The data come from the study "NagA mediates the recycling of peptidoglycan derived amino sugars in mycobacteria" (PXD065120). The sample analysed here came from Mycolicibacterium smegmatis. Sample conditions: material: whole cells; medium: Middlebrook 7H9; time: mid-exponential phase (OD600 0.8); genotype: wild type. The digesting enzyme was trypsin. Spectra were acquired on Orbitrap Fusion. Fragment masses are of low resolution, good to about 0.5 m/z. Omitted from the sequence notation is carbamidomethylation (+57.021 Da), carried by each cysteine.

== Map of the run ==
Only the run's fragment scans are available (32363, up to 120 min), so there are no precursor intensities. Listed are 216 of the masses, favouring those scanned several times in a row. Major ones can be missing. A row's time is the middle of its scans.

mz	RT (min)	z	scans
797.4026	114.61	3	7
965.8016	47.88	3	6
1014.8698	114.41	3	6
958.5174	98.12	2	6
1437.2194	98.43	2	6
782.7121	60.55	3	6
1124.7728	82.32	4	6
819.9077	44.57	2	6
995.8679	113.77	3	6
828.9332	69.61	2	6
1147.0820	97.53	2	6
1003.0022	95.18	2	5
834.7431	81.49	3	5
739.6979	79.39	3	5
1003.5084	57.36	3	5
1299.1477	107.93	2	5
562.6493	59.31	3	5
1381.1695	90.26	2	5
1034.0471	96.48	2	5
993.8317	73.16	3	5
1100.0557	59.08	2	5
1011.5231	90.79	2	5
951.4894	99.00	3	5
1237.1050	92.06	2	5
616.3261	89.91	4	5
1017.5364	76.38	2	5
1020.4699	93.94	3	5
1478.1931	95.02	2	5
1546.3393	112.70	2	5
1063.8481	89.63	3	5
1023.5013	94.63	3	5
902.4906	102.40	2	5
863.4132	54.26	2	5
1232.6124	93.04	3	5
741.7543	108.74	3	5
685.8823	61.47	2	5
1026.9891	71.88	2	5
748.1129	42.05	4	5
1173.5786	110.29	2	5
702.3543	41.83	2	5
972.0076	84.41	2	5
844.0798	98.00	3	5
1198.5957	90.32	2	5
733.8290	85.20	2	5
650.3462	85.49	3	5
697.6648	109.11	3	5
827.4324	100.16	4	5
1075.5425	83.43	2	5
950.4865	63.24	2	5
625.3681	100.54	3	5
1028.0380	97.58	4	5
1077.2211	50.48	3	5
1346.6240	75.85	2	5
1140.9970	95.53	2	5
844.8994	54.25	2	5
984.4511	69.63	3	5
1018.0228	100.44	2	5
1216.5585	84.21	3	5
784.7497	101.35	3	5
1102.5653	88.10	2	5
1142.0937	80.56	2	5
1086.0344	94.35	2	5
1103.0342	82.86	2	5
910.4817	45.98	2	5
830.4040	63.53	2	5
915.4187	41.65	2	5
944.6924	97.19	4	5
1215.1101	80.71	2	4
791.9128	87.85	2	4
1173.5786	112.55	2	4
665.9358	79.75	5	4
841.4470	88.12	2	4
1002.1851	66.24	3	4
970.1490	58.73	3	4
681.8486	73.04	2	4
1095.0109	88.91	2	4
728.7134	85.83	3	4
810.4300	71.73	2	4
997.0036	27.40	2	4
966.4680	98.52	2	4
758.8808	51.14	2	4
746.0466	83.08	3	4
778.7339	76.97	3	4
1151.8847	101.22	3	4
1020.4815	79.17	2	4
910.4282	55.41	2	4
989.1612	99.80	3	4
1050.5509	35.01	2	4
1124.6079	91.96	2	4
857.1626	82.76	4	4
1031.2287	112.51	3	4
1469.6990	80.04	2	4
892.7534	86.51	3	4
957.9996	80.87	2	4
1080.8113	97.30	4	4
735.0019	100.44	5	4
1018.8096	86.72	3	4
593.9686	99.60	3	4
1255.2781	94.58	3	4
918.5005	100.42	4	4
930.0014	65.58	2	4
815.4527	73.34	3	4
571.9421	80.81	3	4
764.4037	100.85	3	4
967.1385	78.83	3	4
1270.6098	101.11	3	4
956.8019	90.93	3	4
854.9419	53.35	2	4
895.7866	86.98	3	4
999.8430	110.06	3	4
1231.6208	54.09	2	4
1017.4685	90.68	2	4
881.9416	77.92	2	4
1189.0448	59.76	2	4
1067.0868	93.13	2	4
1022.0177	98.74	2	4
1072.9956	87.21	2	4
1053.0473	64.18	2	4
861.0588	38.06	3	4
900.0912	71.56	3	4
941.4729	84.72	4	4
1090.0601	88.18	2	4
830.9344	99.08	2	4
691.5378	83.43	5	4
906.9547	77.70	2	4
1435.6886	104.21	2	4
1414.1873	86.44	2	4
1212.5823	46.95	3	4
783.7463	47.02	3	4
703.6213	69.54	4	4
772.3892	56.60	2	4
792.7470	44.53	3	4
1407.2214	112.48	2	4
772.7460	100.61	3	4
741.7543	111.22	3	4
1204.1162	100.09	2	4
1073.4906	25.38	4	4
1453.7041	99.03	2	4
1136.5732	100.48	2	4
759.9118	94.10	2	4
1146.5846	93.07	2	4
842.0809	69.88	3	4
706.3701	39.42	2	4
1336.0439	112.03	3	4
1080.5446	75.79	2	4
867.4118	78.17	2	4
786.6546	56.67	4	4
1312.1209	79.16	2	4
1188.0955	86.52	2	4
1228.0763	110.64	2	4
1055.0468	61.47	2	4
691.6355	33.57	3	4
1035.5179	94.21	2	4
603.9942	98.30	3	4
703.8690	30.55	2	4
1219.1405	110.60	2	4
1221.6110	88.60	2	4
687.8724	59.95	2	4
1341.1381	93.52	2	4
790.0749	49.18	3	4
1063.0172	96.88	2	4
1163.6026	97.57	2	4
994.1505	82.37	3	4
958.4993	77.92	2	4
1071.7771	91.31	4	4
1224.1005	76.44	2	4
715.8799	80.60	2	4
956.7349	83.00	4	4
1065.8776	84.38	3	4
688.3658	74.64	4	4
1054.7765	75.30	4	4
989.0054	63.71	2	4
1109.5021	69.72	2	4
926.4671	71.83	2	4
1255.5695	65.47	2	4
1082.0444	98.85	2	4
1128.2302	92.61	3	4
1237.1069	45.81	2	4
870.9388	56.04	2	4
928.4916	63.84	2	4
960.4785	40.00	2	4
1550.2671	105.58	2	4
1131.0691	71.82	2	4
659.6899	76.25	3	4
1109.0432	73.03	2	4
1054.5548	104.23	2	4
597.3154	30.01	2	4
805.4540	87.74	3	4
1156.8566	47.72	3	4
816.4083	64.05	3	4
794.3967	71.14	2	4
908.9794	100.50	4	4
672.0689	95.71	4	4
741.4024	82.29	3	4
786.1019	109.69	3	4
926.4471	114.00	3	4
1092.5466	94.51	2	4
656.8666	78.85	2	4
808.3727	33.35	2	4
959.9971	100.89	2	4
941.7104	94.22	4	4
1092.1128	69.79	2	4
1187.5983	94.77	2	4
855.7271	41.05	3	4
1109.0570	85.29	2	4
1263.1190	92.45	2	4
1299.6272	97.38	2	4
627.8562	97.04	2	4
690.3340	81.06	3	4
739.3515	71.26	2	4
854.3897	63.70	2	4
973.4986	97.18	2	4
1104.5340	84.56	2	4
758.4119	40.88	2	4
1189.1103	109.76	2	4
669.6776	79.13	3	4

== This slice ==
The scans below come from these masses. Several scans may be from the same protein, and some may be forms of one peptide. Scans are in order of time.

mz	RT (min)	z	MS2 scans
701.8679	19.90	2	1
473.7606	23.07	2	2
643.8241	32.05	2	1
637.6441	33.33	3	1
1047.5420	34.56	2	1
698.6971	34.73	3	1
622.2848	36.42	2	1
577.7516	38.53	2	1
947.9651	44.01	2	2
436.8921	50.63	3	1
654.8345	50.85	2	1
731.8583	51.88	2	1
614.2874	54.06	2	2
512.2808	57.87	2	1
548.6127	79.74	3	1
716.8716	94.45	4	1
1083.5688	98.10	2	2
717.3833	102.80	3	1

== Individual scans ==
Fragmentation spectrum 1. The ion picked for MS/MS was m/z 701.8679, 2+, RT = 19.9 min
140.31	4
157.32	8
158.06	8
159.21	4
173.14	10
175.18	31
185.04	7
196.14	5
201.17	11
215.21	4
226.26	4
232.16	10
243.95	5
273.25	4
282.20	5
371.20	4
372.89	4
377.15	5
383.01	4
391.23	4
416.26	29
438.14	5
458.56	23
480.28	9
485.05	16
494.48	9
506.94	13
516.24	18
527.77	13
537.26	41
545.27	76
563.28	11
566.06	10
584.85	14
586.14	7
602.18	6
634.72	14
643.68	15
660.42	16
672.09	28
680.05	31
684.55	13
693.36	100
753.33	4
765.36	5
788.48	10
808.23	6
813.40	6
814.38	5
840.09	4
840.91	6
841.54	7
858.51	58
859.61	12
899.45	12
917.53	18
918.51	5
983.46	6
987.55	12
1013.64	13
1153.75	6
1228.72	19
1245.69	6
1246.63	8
Assignment: VTEREKDEALGR
Confidence: firm, 99%
From: 3-hydroxybutyryl-CoA dehydrogenase FadB2 (fadB2, I7F734)
Assigned peaks:
m/z 158.06: y1-NH3
m/z 173.14: a2
m/z 175.18: y1
m/z 201.17: b2
m/z 215.21: y2-NH3
m/z 232.16: y2
m/z 416.26: y4
m/z 494.48: b8++
m/z 537.26: y9++
m/z 545.27: y5
m/z 660.42: y6
m/z 693.36: parent-H2O++
m/z 788.48: y7
m/z 841.54: b7-NH3
m/z 858.51: b7
m/z 859.61: b7 isotope
m/z 899.45: y8-H2O
m/z 917.53: y8
m/z 918.51: y8 isotope
m/z 987.55: b8
m/z 1153.75: b10-H2O
m/z 1228.72: b11

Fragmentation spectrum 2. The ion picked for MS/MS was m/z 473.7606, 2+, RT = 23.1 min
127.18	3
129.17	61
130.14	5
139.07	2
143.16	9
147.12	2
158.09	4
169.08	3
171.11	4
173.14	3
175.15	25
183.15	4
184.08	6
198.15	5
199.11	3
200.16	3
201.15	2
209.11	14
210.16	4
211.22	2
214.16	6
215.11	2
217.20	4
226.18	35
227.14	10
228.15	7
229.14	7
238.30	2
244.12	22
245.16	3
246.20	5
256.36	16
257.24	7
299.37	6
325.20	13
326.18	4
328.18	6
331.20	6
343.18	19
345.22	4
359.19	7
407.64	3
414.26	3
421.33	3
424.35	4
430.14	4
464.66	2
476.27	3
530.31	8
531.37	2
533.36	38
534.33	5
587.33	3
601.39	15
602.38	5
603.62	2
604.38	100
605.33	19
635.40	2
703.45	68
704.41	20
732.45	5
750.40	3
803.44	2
Assignment: DKVAGMVAR
Confidence: firm, 99%
From: Betaine-aldehyde dehydrogenase (MSMEI_1625, I7FYK1)
Assigned peaks:
m/z 158.09: y1-NH3
m/z 175.15: y1
m/z 226.18: b2-H2O
m/z 244.12: b2
m/z 246.20: y2
m/z 325.20: b3-H2O
m/z 328.18: y3-NH3
m/z 343.18: b3
m/z 345.22: y3
m/z 414.26: b4
m/z 476.27: y4
m/z 533.36: y5
m/z 534.33: y5 isotope
m/z 587.33: y6-NH3
m/z 604.38: y6
m/z 605.33: y6 isotope
m/z 703.45: y7
m/z 704.41: y7 isotope

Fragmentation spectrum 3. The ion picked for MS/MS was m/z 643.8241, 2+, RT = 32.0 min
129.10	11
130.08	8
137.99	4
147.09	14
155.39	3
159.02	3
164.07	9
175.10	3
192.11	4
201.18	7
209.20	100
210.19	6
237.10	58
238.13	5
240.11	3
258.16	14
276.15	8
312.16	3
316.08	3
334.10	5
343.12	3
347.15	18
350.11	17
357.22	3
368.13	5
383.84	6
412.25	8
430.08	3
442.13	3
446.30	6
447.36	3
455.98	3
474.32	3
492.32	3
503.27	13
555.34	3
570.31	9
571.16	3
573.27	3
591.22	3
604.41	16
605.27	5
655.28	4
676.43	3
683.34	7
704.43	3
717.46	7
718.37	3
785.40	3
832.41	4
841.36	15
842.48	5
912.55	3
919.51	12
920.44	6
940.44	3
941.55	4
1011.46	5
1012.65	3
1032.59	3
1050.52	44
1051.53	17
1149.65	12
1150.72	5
Assignment: HVMSDITGVAEK
Confidence: firm, 99%
From: Betaine-aldehyde dehydrogenase (MSMEI_1625, I7FYK1)
Assigned peaks:
m/z 129.10: y1-H2O
m/z 147.09: y1
m/z 209.20: a2
m/z 237.10: b2
m/z 258.16: y2-H2O
m/z 276.15: y2
m/z 347.15: y3
m/z 350.11: b3-H2O
m/z 368.13: b3
m/z 412.25: b8-H2O++
m/z 446.30: y4
m/z 447.36: y4 isotope
m/z 503.27: y5
m/z 570.31: b5
m/z 571.16: b5 isotope
m/z 604.41: y6
m/z 605.27: y6 isotope
m/z 683.34: b6
m/z 717.46: y7
m/z 718.37: y7 isotope
m/z 832.41: y8
m/z 841.36: b8
m/z 842.48: b8 isotope
m/z 919.51: y9
m/z 920.44: y9 isotope
m/z 940.44: b9
m/z 1011.46: b10
m/z 1012.65: b10 isotope
m/z 1032.59: y10-H2O
m/z 1050.52: y10
m/z 1051.53: y10 isotope
m/z 1149.65: y11
m/z 1150.72: y11 isotope

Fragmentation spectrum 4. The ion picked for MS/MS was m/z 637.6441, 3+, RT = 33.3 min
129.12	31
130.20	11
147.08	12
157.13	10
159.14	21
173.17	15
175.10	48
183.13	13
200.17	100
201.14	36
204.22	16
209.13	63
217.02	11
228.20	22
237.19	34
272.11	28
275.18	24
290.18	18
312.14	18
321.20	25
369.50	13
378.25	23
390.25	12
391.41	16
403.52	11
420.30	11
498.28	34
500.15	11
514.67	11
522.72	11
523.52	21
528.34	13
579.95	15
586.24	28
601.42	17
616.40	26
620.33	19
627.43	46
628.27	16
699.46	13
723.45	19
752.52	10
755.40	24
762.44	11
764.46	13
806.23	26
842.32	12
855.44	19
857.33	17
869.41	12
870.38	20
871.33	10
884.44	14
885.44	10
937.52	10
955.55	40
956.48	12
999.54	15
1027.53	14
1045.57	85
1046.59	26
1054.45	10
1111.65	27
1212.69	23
Assignment: HVM(+15.99)SDITGVAEKEWHR
Confidence: firm, 99%
From: Betaine-aldehyde dehydrogenase (MSMEI_1625, I7FYK1)
Assigned peaks:
m/z 159.14: W immonium
m/z 175.10: y1
m/z 209.13: a2
m/z 237.19: b2
m/z 312.14: y2
m/z 378.25: y5++
m/z 420.30: b8-H2O++
m/z 498.28: y3
m/z 586.24: b5
m/z 627.43: y4
m/z 628.27: y4 isotope
m/z 699.46: b6
m/z 755.40: y5
m/z 764.46: y13++
m/z 884.44: y6
m/z 937.52: y7-H2O
m/z 955.55: y7
m/z 1027.53: b10
m/z 1054.45: y8
m/z 1111.65: y9
m/z 1212.69: y10

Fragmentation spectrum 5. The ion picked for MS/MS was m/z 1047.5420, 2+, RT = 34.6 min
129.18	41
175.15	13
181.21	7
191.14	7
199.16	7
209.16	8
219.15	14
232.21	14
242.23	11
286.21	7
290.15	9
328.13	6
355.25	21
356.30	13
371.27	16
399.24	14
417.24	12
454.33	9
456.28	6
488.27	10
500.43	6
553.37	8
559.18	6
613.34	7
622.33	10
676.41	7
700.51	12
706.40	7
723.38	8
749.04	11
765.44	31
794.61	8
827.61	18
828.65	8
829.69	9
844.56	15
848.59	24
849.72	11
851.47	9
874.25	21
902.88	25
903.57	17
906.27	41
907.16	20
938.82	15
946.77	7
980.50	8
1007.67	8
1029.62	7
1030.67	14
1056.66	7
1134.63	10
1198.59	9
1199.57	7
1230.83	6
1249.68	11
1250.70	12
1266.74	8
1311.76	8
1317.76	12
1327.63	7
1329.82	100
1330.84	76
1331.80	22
Assignment: AFAPTFAASAEKHPDVVHAK
Confidence: firm, 99%
From: Thioredoxin (trx, A0QX15)
Assigned peaks:
m/z 129.18: y1-H2O
m/z 191.14: a2
m/z 219.15: b2
m/z 290.15: b3
m/z 355.25: y3
m/z 454.33: y4
m/z 488.27: b5
m/z 553.37: y5
m/z 706.40: b7
m/z 765.44: y7
m/z 1030.67: y9
m/z 1230.83: y11
m/z 1311.76: b13-H2O
m/z 1317.76: y12
m/z 1329.82: b13
m/z 1330.84: b13 isotope

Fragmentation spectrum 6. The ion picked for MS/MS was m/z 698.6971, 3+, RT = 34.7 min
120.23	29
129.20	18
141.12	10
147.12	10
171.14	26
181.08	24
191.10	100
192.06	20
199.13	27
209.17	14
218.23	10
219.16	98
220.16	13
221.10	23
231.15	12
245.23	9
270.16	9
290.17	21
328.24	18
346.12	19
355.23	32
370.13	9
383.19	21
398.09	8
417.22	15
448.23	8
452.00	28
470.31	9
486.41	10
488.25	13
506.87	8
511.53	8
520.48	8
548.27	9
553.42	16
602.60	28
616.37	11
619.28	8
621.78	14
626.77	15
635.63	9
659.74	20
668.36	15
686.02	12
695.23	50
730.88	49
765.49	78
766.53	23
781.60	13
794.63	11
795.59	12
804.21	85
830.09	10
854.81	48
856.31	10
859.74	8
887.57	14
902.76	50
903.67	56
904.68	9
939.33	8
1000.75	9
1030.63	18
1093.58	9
The same neutral mass as scan 5, at another charge and at about the same time. Recurring here: that scan's b2, b3, b5, y3, y5, y7 and y9.
Assignment: AFAPTFAASAEKHPDVVHAK
Confidence: firm, 99%
From: Thioredoxin (trx, A0QX15)
Assigned peaks:
m/z 120.23: F immonium
m/z 147.12: y1
m/z 191.10: a2
m/z 218.23: y2
m/z 219.16: b2
m/z 290.17: b3
m/z 355.23: y3
m/z 452.00: y8++
m/z 470.31: b5-H2O
m/z 488.25: b5
m/z 553.42: y5
m/z 668.36: y6
m/z 686.02: y13-H2O++
m/z 695.23: y13++
m/z 730.88: y14++
m/z 765.49: y7
m/z 766.53: y7 isotope
m/z 804.21: y15++
m/z 854.81: y16++
m/z 902.76: y17++ or y8
m/z 939.33: b18++
m/z 1030.63: y9

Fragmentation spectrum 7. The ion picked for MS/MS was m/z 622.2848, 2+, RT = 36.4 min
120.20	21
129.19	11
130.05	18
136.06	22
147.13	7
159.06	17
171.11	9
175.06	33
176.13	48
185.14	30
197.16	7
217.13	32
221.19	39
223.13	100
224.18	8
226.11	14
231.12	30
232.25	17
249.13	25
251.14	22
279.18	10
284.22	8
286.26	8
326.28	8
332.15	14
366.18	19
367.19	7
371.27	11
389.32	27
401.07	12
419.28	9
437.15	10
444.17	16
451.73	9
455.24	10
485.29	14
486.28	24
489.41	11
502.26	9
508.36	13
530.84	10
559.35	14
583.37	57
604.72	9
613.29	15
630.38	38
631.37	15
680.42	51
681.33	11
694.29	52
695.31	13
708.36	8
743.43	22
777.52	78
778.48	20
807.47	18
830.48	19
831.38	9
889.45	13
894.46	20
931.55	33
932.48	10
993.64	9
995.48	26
Assignment: FTTSLADM(+15.99)ADR
Confidence: firm, 99%
From: 3-hydroxybutyryl-CoA dehydrogenase FadB2 (fadB2, I7F734)
Assigned peaks:
m/z 175.06: y1
m/z 221.19: a2
m/z 231.12: b2-H2O
m/z 249.13: b2
m/z 332.15: b3-H2O
m/z 419.28: b4-H2O
m/z 437.15: b4
m/z 508.36: y4
m/z 613.29: parent-H2O++
m/z 694.29: y6
m/z 695.31: y6 isotope
m/z 708.36: a7
m/z 807.47: y7
m/z 894.46: y8
m/z 995.48: y9

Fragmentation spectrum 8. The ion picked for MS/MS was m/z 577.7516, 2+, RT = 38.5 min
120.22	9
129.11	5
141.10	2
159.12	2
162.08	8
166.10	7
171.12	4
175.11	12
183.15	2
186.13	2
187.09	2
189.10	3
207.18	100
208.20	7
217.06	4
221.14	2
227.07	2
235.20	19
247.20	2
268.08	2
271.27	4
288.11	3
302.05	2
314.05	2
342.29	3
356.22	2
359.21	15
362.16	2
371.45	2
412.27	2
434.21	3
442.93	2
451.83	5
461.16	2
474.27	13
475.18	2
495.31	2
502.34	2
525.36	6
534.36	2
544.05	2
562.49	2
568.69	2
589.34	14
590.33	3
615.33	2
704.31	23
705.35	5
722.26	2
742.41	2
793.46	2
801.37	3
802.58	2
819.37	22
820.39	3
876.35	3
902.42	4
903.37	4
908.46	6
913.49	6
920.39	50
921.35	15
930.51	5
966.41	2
Assignment: SFTDDDDALR
Confidence: firm, 99%
From: Betaine-aldehyde dehydrogenase (MSMEI_1625, I7FYK1)
Assigned peaks:
m/z 120.22: F immonium
m/z 175.11: y1
m/z 207.18: a2
m/z 217.06: b2-H2O
m/z 235.20: b2
m/z 271.27: y2-NH3
m/z 288.11: y2
m/z 342.29: y3-NH3
m/z 359.21: y3
m/z 474.27: y4
m/z 475.18: y4 isotope
m/z 589.34: y5
m/z 590.33: y5 isotope
m/z 704.31: y6
m/z 705.35: y6 isotope
m/z 801.37: y7-H2O
m/z 819.37: y7
m/z 820.39: y7 isotope
m/z 902.42: y8-H2O
m/z 903.37: y8-NH3
m/z 920.39: y8
m/z 921.35: y8 isotope

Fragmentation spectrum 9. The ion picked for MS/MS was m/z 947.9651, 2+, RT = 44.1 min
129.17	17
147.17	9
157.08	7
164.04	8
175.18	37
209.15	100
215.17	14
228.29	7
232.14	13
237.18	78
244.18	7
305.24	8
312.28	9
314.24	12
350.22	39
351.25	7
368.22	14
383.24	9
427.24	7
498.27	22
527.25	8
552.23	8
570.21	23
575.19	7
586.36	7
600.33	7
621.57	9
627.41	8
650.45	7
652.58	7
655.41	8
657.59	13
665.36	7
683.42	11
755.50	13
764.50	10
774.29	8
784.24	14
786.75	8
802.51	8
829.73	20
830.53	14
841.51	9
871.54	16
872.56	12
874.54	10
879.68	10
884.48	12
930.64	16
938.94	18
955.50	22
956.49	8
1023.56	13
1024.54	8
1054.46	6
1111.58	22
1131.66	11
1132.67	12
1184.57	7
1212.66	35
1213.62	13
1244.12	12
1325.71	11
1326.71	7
Compared with scan 4, the neutral mass is about 15.99 Da lighter. Shared peaks include scan 4's y4, y5, y6, y7, y8, y9, y10 and y13++. Shifted by that mass: scan 4's b5 to 570.21, b6 to 683.42.
Assignment: HVMSDITGVAEKEWHR
Confidence: firm, 99%
From: Betaine-aldehyde dehydrogenase (MSMEI_1625, I7FYK1)
Assigned peaks:
m/z 157.08: y1-H2O
m/z 175.18: y1
m/z 209.15: a2
m/z 237.18: b2
m/z 312.28: y2
m/z 350.22: b3-H2O
m/z 351.25: b3-H2O isotope
m/z 368.22: b3
m/z 427.24: a4
m/z 498.27: y3
m/z 552.23: b5-H2O
m/z 570.21: b5
m/z 627.41: y4
m/z 655.41: a6
m/z 665.36: b6-H2O
m/z 683.42: b6
m/z 755.50: y5
m/z 764.50: y13++
m/z 841.51: b8
m/z 879.68: y15++
m/z 884.48: y6
m/z 938.94: parent-H2O++
m/z 955.50: y7
m/z 956.49: y7 isotope
m/z 1054.46: y8
m/z 1111.58: y9
m/z 1212.66: y10
m/z 1213.62: y10 isotope
m/z 1325.71: y11
m/z 1326.71: y11 isotope

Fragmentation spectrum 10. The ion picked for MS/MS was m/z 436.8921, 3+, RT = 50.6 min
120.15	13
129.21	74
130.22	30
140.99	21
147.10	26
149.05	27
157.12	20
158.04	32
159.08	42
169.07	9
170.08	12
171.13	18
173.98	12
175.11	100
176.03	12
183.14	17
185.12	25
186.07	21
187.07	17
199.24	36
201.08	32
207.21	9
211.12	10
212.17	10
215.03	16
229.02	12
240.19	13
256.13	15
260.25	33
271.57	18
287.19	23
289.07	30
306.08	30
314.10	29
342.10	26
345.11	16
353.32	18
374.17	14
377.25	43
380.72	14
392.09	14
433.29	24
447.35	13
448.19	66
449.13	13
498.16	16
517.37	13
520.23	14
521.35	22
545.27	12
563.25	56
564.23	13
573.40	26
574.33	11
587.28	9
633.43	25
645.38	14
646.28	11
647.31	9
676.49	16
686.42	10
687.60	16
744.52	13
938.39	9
Assignment: IKEFDIDAAMR
Confidence: firm, 99%
From: Thioredoxin (trx, A0QX15)
Assigned peaks:
m/z 120.15: F immonium
m/z 157.12: y1-H2O
m/z 158.04: y1-NH3
m/z 175.11: y1
m/z 306.08: y2
m/z 374.17: b6++
m/z 377.25: y3
m/z 448.19: y4
m/z 449.13: y4 isotope
m/z 563.25: y5
m/z 564.23: y5 isotope
m/z 676.49: y6
m/z 938.39: y8

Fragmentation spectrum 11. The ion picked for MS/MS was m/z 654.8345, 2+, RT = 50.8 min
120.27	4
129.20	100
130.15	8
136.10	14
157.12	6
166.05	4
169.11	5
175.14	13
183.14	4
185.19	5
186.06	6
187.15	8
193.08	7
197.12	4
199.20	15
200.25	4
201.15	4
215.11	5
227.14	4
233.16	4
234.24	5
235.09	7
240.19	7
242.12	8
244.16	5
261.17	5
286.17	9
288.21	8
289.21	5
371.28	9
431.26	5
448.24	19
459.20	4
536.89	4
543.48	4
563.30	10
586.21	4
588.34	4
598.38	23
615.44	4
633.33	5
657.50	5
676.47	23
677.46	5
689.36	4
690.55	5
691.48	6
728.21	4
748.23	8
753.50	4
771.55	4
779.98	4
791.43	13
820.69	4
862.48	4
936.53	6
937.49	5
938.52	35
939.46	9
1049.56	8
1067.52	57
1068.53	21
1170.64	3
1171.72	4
Same neutral mass as scan 10, in a different charge state and at about the same time. The peaks in common include scan 10's y1, y4, y5, y6 and y8.
Assignment: IKEFDIDAAMR
Confidence: firm, 99%
From: Thioredoxin (trx, A0QX15)
Assigned peaks:
m/z 157.12: y1-H2O
m/z 175.14: y1
m/z 242.12: b2
m/z 288.21: y2-H2O
m/z 371.28: b3
m/z 448.24: y4
m/z 563.30: y5
m/z 598.38: y10++
m/z 615.44: b5-H2O
m/z 633.33: b5
m/z 676.47: y6
m/z 677.46: y6 isotope
m/z 791.43: y7
m/z 938.52: y8
m/z 939.46: y8 isotope
m/z 1049.56: y9-H2O
m/z 1067.52: y9
m/z 1068.53: y9 isotope

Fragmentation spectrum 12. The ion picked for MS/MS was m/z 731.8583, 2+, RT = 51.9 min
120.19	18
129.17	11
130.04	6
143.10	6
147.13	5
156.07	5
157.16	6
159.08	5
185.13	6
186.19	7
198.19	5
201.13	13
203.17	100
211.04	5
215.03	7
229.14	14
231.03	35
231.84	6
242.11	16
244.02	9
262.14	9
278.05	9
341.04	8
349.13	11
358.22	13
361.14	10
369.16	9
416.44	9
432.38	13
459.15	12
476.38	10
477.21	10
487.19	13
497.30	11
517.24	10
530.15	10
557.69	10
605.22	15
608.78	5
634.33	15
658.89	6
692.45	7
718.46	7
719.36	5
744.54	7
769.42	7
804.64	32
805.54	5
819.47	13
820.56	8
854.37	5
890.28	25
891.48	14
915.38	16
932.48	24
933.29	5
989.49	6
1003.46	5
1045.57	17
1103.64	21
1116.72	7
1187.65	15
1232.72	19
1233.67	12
Assignment: MVEGGVATIEDVDK
Confidence: firm, 99%
From: 3-hydroxybutyryl-CoA dehydrogenase FadB2 (fadB2, I7F734)
Assigned peaks:
m/z 129.17: y1-H2O
m/z 147.13: y1
m/z 203.17: a2
m/z 231.03: b2
m/z 262.14: y2
m/z 361.14: y3
m/z 459.15: y4-NH3
m/z 476.38: y4
m/z 605.22: y5
m/z 718.46: y6
m/z 819.47: y7
m/z 820.56: y7 isotope
m/z 890.28: y8
m/z 891.48: y8 isotope
m/z 989.49: y9
m/z 1103.64: y11
m/z 1232.72: y12
m/z 1233.67: y12 isotope

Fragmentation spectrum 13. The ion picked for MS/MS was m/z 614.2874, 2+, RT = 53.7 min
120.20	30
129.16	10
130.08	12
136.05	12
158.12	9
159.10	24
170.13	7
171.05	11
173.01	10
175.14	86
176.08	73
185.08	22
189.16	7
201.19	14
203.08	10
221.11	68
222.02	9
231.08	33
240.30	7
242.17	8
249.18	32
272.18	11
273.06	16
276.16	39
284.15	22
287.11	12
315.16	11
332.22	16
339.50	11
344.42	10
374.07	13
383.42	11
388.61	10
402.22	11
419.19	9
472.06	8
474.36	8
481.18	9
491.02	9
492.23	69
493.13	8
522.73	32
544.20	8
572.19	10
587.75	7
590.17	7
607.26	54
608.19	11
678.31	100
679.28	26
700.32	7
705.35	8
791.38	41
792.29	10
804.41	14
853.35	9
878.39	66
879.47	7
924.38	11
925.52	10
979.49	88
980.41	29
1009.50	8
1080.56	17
Against scan 7, this peptide measures about 15.99 Da lighter. Recurring here: that scan's b2 and y1. Moved by the same mass: scan 7's y4 to 492.23, y6 to 678.31, y7 to 791.38, y8 to 878.39, y9 to 979.49.
Assignment: FTTSLADMADR
Confidence: firm, 99%
From: 3-hydroxybutyryl-CoA dehydrogenase FadB2 (fadB2, I7F734)
Assigned peaks:
m/z 158.12: y1-NH3
m/z 175.14: y1
m/z 221.11: a2
m/z 231.08: b2-H2O
m/z 249.18: b2
m/z 272.18: y2-H2O
m/z 273.06: y2-NH3
m/z 332.22: b3-H2O
m/z 419.19: b4-H2O
m/z 474.36: y4-H2O
m/z 492.23: y4
m/z 493.13: y4 isotope
m/z 590.17: y5-NH3
m/z 607.26: y5
m/z 608.19: y5 isotope
m/z 678.31: y6
m/z 679.28: y6 isotope
m/z 791.38: y7
m/z 792.29: y7 isotope
m/z 878.39: y8
m/z 879.47: y8 isotope
m/z 979.49: y9
m/z 980.41: y9 isotope
m/z 1080.56: y10

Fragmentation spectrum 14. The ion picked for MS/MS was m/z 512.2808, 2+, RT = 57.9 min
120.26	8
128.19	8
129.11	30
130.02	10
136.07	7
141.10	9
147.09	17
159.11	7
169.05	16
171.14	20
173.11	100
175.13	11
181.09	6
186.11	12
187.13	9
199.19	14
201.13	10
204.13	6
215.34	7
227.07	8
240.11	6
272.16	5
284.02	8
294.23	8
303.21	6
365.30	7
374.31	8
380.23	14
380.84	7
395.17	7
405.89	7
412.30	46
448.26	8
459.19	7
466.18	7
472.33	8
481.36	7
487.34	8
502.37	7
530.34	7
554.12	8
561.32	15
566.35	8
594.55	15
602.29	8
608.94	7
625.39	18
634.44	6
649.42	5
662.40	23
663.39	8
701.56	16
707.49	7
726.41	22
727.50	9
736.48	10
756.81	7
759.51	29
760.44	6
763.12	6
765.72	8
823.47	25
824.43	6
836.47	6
Assignment: SIPTLM(+15.99)AFK
Confidence: firm, 99%
From: Thioredoxin (trx, A0QX15)
Assigned peaks:
m/z 129.11: y1-H2O
m/z 147.09: y1
m/z 173.11: a2
m/z 201.13: b2
m/z 294.23: y2
m/z 365.30: y3
m/z 412.30: y7++
m/z 625.39: y5
m/z 726.41: y6
m/z 727.50: y6 isotope
m/z 823.47: y7
m/z 824.43: y7 isotope

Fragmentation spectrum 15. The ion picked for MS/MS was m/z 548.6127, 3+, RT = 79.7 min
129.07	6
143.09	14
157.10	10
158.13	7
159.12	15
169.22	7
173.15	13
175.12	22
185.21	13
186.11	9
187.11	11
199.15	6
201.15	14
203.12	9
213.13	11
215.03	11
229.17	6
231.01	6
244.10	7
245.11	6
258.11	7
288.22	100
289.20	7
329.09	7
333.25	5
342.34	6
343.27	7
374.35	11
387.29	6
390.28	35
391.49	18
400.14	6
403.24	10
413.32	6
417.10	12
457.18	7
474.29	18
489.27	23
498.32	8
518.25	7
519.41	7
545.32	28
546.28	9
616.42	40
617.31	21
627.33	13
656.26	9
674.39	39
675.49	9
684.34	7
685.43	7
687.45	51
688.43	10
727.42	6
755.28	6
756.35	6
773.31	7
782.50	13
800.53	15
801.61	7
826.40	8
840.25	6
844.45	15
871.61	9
Assignment: VDTEAEQALAAAADIR
Confidence: firm, 99%
From: Thioredoxin (trx, A0QX15)
Assigned peaks:
m/z 157.10: y1-H2O
m/z 175.12: y1
m/z 187.11: a2
m/z 215.03: b2
m/z 288.22: y2
m/z 403.24: y3
m/z 474.29: y4
m/z 498.32: b5-H2O
m/z 545.32: y5
m/z 546.28: y5 isotope
m/z 616.42: y6
m/z 627.33: b6-H2O
m/z 687.45: y7
m/z 688.43: y7 isotope
m/z 755.28: b7-H2O
m/z 773.31: b7
m/z 782.50: y8-H2O
m/z 800.53: y8
m/z 801.61: y8 isotope
m/z 826.40: b8-H2O
m/z 844.45: b8
m/z 871.61: y9

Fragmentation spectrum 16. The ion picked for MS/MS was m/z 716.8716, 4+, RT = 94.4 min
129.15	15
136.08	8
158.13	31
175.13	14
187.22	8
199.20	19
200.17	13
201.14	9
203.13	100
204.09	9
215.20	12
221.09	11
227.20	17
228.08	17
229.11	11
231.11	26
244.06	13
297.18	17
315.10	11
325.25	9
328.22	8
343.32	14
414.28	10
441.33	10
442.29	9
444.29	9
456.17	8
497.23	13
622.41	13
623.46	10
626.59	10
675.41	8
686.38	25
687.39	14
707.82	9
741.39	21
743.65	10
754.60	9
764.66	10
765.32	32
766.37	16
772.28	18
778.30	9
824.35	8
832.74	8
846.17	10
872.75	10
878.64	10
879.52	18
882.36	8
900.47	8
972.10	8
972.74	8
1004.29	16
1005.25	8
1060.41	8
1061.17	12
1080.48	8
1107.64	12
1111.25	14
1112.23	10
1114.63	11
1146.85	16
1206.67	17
Assignment: MVEGGVATIEDVDKAVVAGLSHPM(+15.99)GPLR
Confidence: firm, 99%
From: 3-hydroxybutyryl-CoA dehydrogenase FadB2 (fadB2, I7F734)
Assigned peaks:
m/z 158.13: y1-NH3
m/z 175.13: y1
m/z 203.13: a2
m/z 231.11: b2
m/z 456.17: b5-H2O
m/z 675.41: y13++
m/z 686.38: y6
m/z 687.39: y6 isotope
m/z 741.39: y21+++
m/z 832.74: y16++
m/z 882.36: y17++
m/z 1004.29: y19++
m/z 1060.41: y20++
m/z 1080.48: y10
m/z 1111.25: y21++
m/z 1146.85: y22++

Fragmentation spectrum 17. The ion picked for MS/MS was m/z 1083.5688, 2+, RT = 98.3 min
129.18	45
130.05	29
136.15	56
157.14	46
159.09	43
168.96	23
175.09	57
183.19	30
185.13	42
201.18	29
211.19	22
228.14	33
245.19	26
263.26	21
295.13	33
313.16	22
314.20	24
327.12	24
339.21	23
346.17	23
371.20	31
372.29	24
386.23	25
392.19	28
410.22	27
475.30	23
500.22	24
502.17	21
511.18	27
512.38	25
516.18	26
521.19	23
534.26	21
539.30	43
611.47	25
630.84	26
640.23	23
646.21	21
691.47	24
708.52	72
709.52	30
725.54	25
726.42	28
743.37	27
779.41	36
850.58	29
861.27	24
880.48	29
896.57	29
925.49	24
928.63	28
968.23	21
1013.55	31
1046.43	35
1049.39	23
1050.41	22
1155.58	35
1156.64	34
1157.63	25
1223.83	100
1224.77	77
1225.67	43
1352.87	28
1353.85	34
Assignment: M(+15.99)FDEFKEPLYAAPPLLLR
Confidence: firm, 99%
From: 3-hydroxybutyryl-CoA dehydrogenase FadB2 (fadB2, I7F734)
Assigned peaks:
m/z 136.15: Y immonium
m/z 157.14: y1-H2O
m/z 175.09: y1
m/z 295.13: b2
m/z 392.19: b3-H2O
m/z 410.22: b3
m/z 511.18: a4
m/z 521.19: b4-H2O
m/z 539.30: b4
m/z 611.47: y5
m/z 691.47: y6-NH3
m/z 708.52: y6
m/z 709.52: y6 isotope
m/z 779.41: y7
m/z 850.58: y8
m/z 925.49: b7-H2O
m/z 1013.55: y9
m/z 1223.83: y11
m/z 1224.77: y11 isotope
m/z 1352.87: y12

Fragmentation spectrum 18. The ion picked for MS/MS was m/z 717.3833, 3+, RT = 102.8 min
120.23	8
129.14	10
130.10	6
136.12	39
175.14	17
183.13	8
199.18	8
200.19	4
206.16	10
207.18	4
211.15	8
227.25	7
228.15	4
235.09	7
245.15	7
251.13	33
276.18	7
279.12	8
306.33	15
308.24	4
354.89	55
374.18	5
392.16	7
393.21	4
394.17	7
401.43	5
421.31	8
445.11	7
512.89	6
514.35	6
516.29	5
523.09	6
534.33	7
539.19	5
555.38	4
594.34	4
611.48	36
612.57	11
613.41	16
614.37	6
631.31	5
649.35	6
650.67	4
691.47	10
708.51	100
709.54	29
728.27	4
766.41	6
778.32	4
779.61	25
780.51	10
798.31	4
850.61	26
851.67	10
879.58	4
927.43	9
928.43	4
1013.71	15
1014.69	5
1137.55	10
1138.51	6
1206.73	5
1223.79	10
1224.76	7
Compared with scan 17, the neutral mass is about 15.99 Da lighter. Recurring here: scan 17's y1, y5, y6, y7, y8, y9 and y11. Shifted by that mass: that scan's b2 to 279.12, b3 to 394.17, b4 to 523.09.
Assignment: MFDEFKEPLYAAPPLLLR
Confidence: firm, 99%
From: 3-hydroxybutyryl-CoA dehydrogenase FadB2 (fadB2, I7F734)
Assigned peaks:
m/z 120.23: F immonium
m/z 136.12: Y immonium
m/z 175.14: y1
m/z 251.13: a2
m/z 279.12: b2
m/z 306.33: y5++
m/z 354.89: y6++
m/z 394.17: b3
m/z 401.43: y3
m/z 512.89: b8++
m/z 514.35: y4
m/z 523.09: b4
m/z 611.48: y5
m/z 691.47: y6-NH3
m/z 708.51: y6
m/z 709.54: y6 isotope
m/z 779.61: y7
m/z 780.51: y7 isotope
m/z 798.31: b6
m/z 850.61: y8
m/z 851.67: y8 isotope
m/z 927.43: b7
m/z 928.43: b7 isotope
m/z 1013.71: y9
m/z 1014.69: y9 isotope
m/z 1137.55: b9
m/z 1138.51: b9 isotope
m/z 1206.73: y11-NH3
m/z 1223.79: y11
m/z 1224.76: y11 isotope

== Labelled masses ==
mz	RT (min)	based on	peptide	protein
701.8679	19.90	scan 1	VTEREKDEALGR	fadB2
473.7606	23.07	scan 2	DKVAGMVAR	Betaine-aldehyde dehydrogenase (I7FYK1)
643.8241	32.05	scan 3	HVMSDITGVAEK	Betaine-aldehyde dehydrogenase (I7FYK1)
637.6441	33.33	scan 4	HVM(+15.99)SDITGVAEKEWHR	Betaine-aldehyde dehydrogenase (I7FYK1)
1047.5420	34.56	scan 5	AFAPTFAASAEKHPDVVHAK	trx
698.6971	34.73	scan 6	AFAPTFAASAEKHPDVVHAK	trx
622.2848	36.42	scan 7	FTTSLADM(+15.99)ADR	fadB2
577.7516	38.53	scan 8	SFTDDDDALR	Betaine-aldehyde dehydrogenase (I7FYK1)
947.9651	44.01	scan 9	HVMSDITGVAEKEWHR	Betaine-aldehyde dehydrogenase (I7FYK1)
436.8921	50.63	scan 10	IKEFDIDAAMR	trx
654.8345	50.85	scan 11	IKEFDIDAAMR	trx
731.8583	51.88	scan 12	MVEGGVATIEDVDK	fadB2
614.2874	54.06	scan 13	FTTSLADMADR	fadB2
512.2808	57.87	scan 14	SIPTLM(+15.99)AFK	trx
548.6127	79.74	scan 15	VDTEAEQALAAAADIR	trx
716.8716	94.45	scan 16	MVEGGVATIEDVDKAVVAGLSHPM(+15.99)GPLR	fadB2
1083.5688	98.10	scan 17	M(+15.99)FDEFKEPLYAAPPLLLR	fadB2
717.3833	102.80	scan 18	MFDEFKEPLYAAPPLLLR	fadB2

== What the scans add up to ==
- Scans 1, 7, 12, 13, 16, 17 and 18: 5 peptides of 3-hydroxybutyryl-CoA dehydrogenase FadB2 (fadB2, I7F734). These scans cover residues 61-72, 75-85, 207-234 and 251-268 of its 286 residues.
- Scans 2, 3, 4, 8 and 9: 4 peptides of Betaine-aldehyde dehydrogenase (MSMEI_1625, I7FYK1). These scans cover residues 335-343, 393-402 and 474-489 of its 495 residues.
- Scans 5, 6, 10, 11, 14 and 15: 4 peptides of Thioredoxin (trx, A0QX15). These scans cover residues 35-79 and 103-113 of its 124 residues.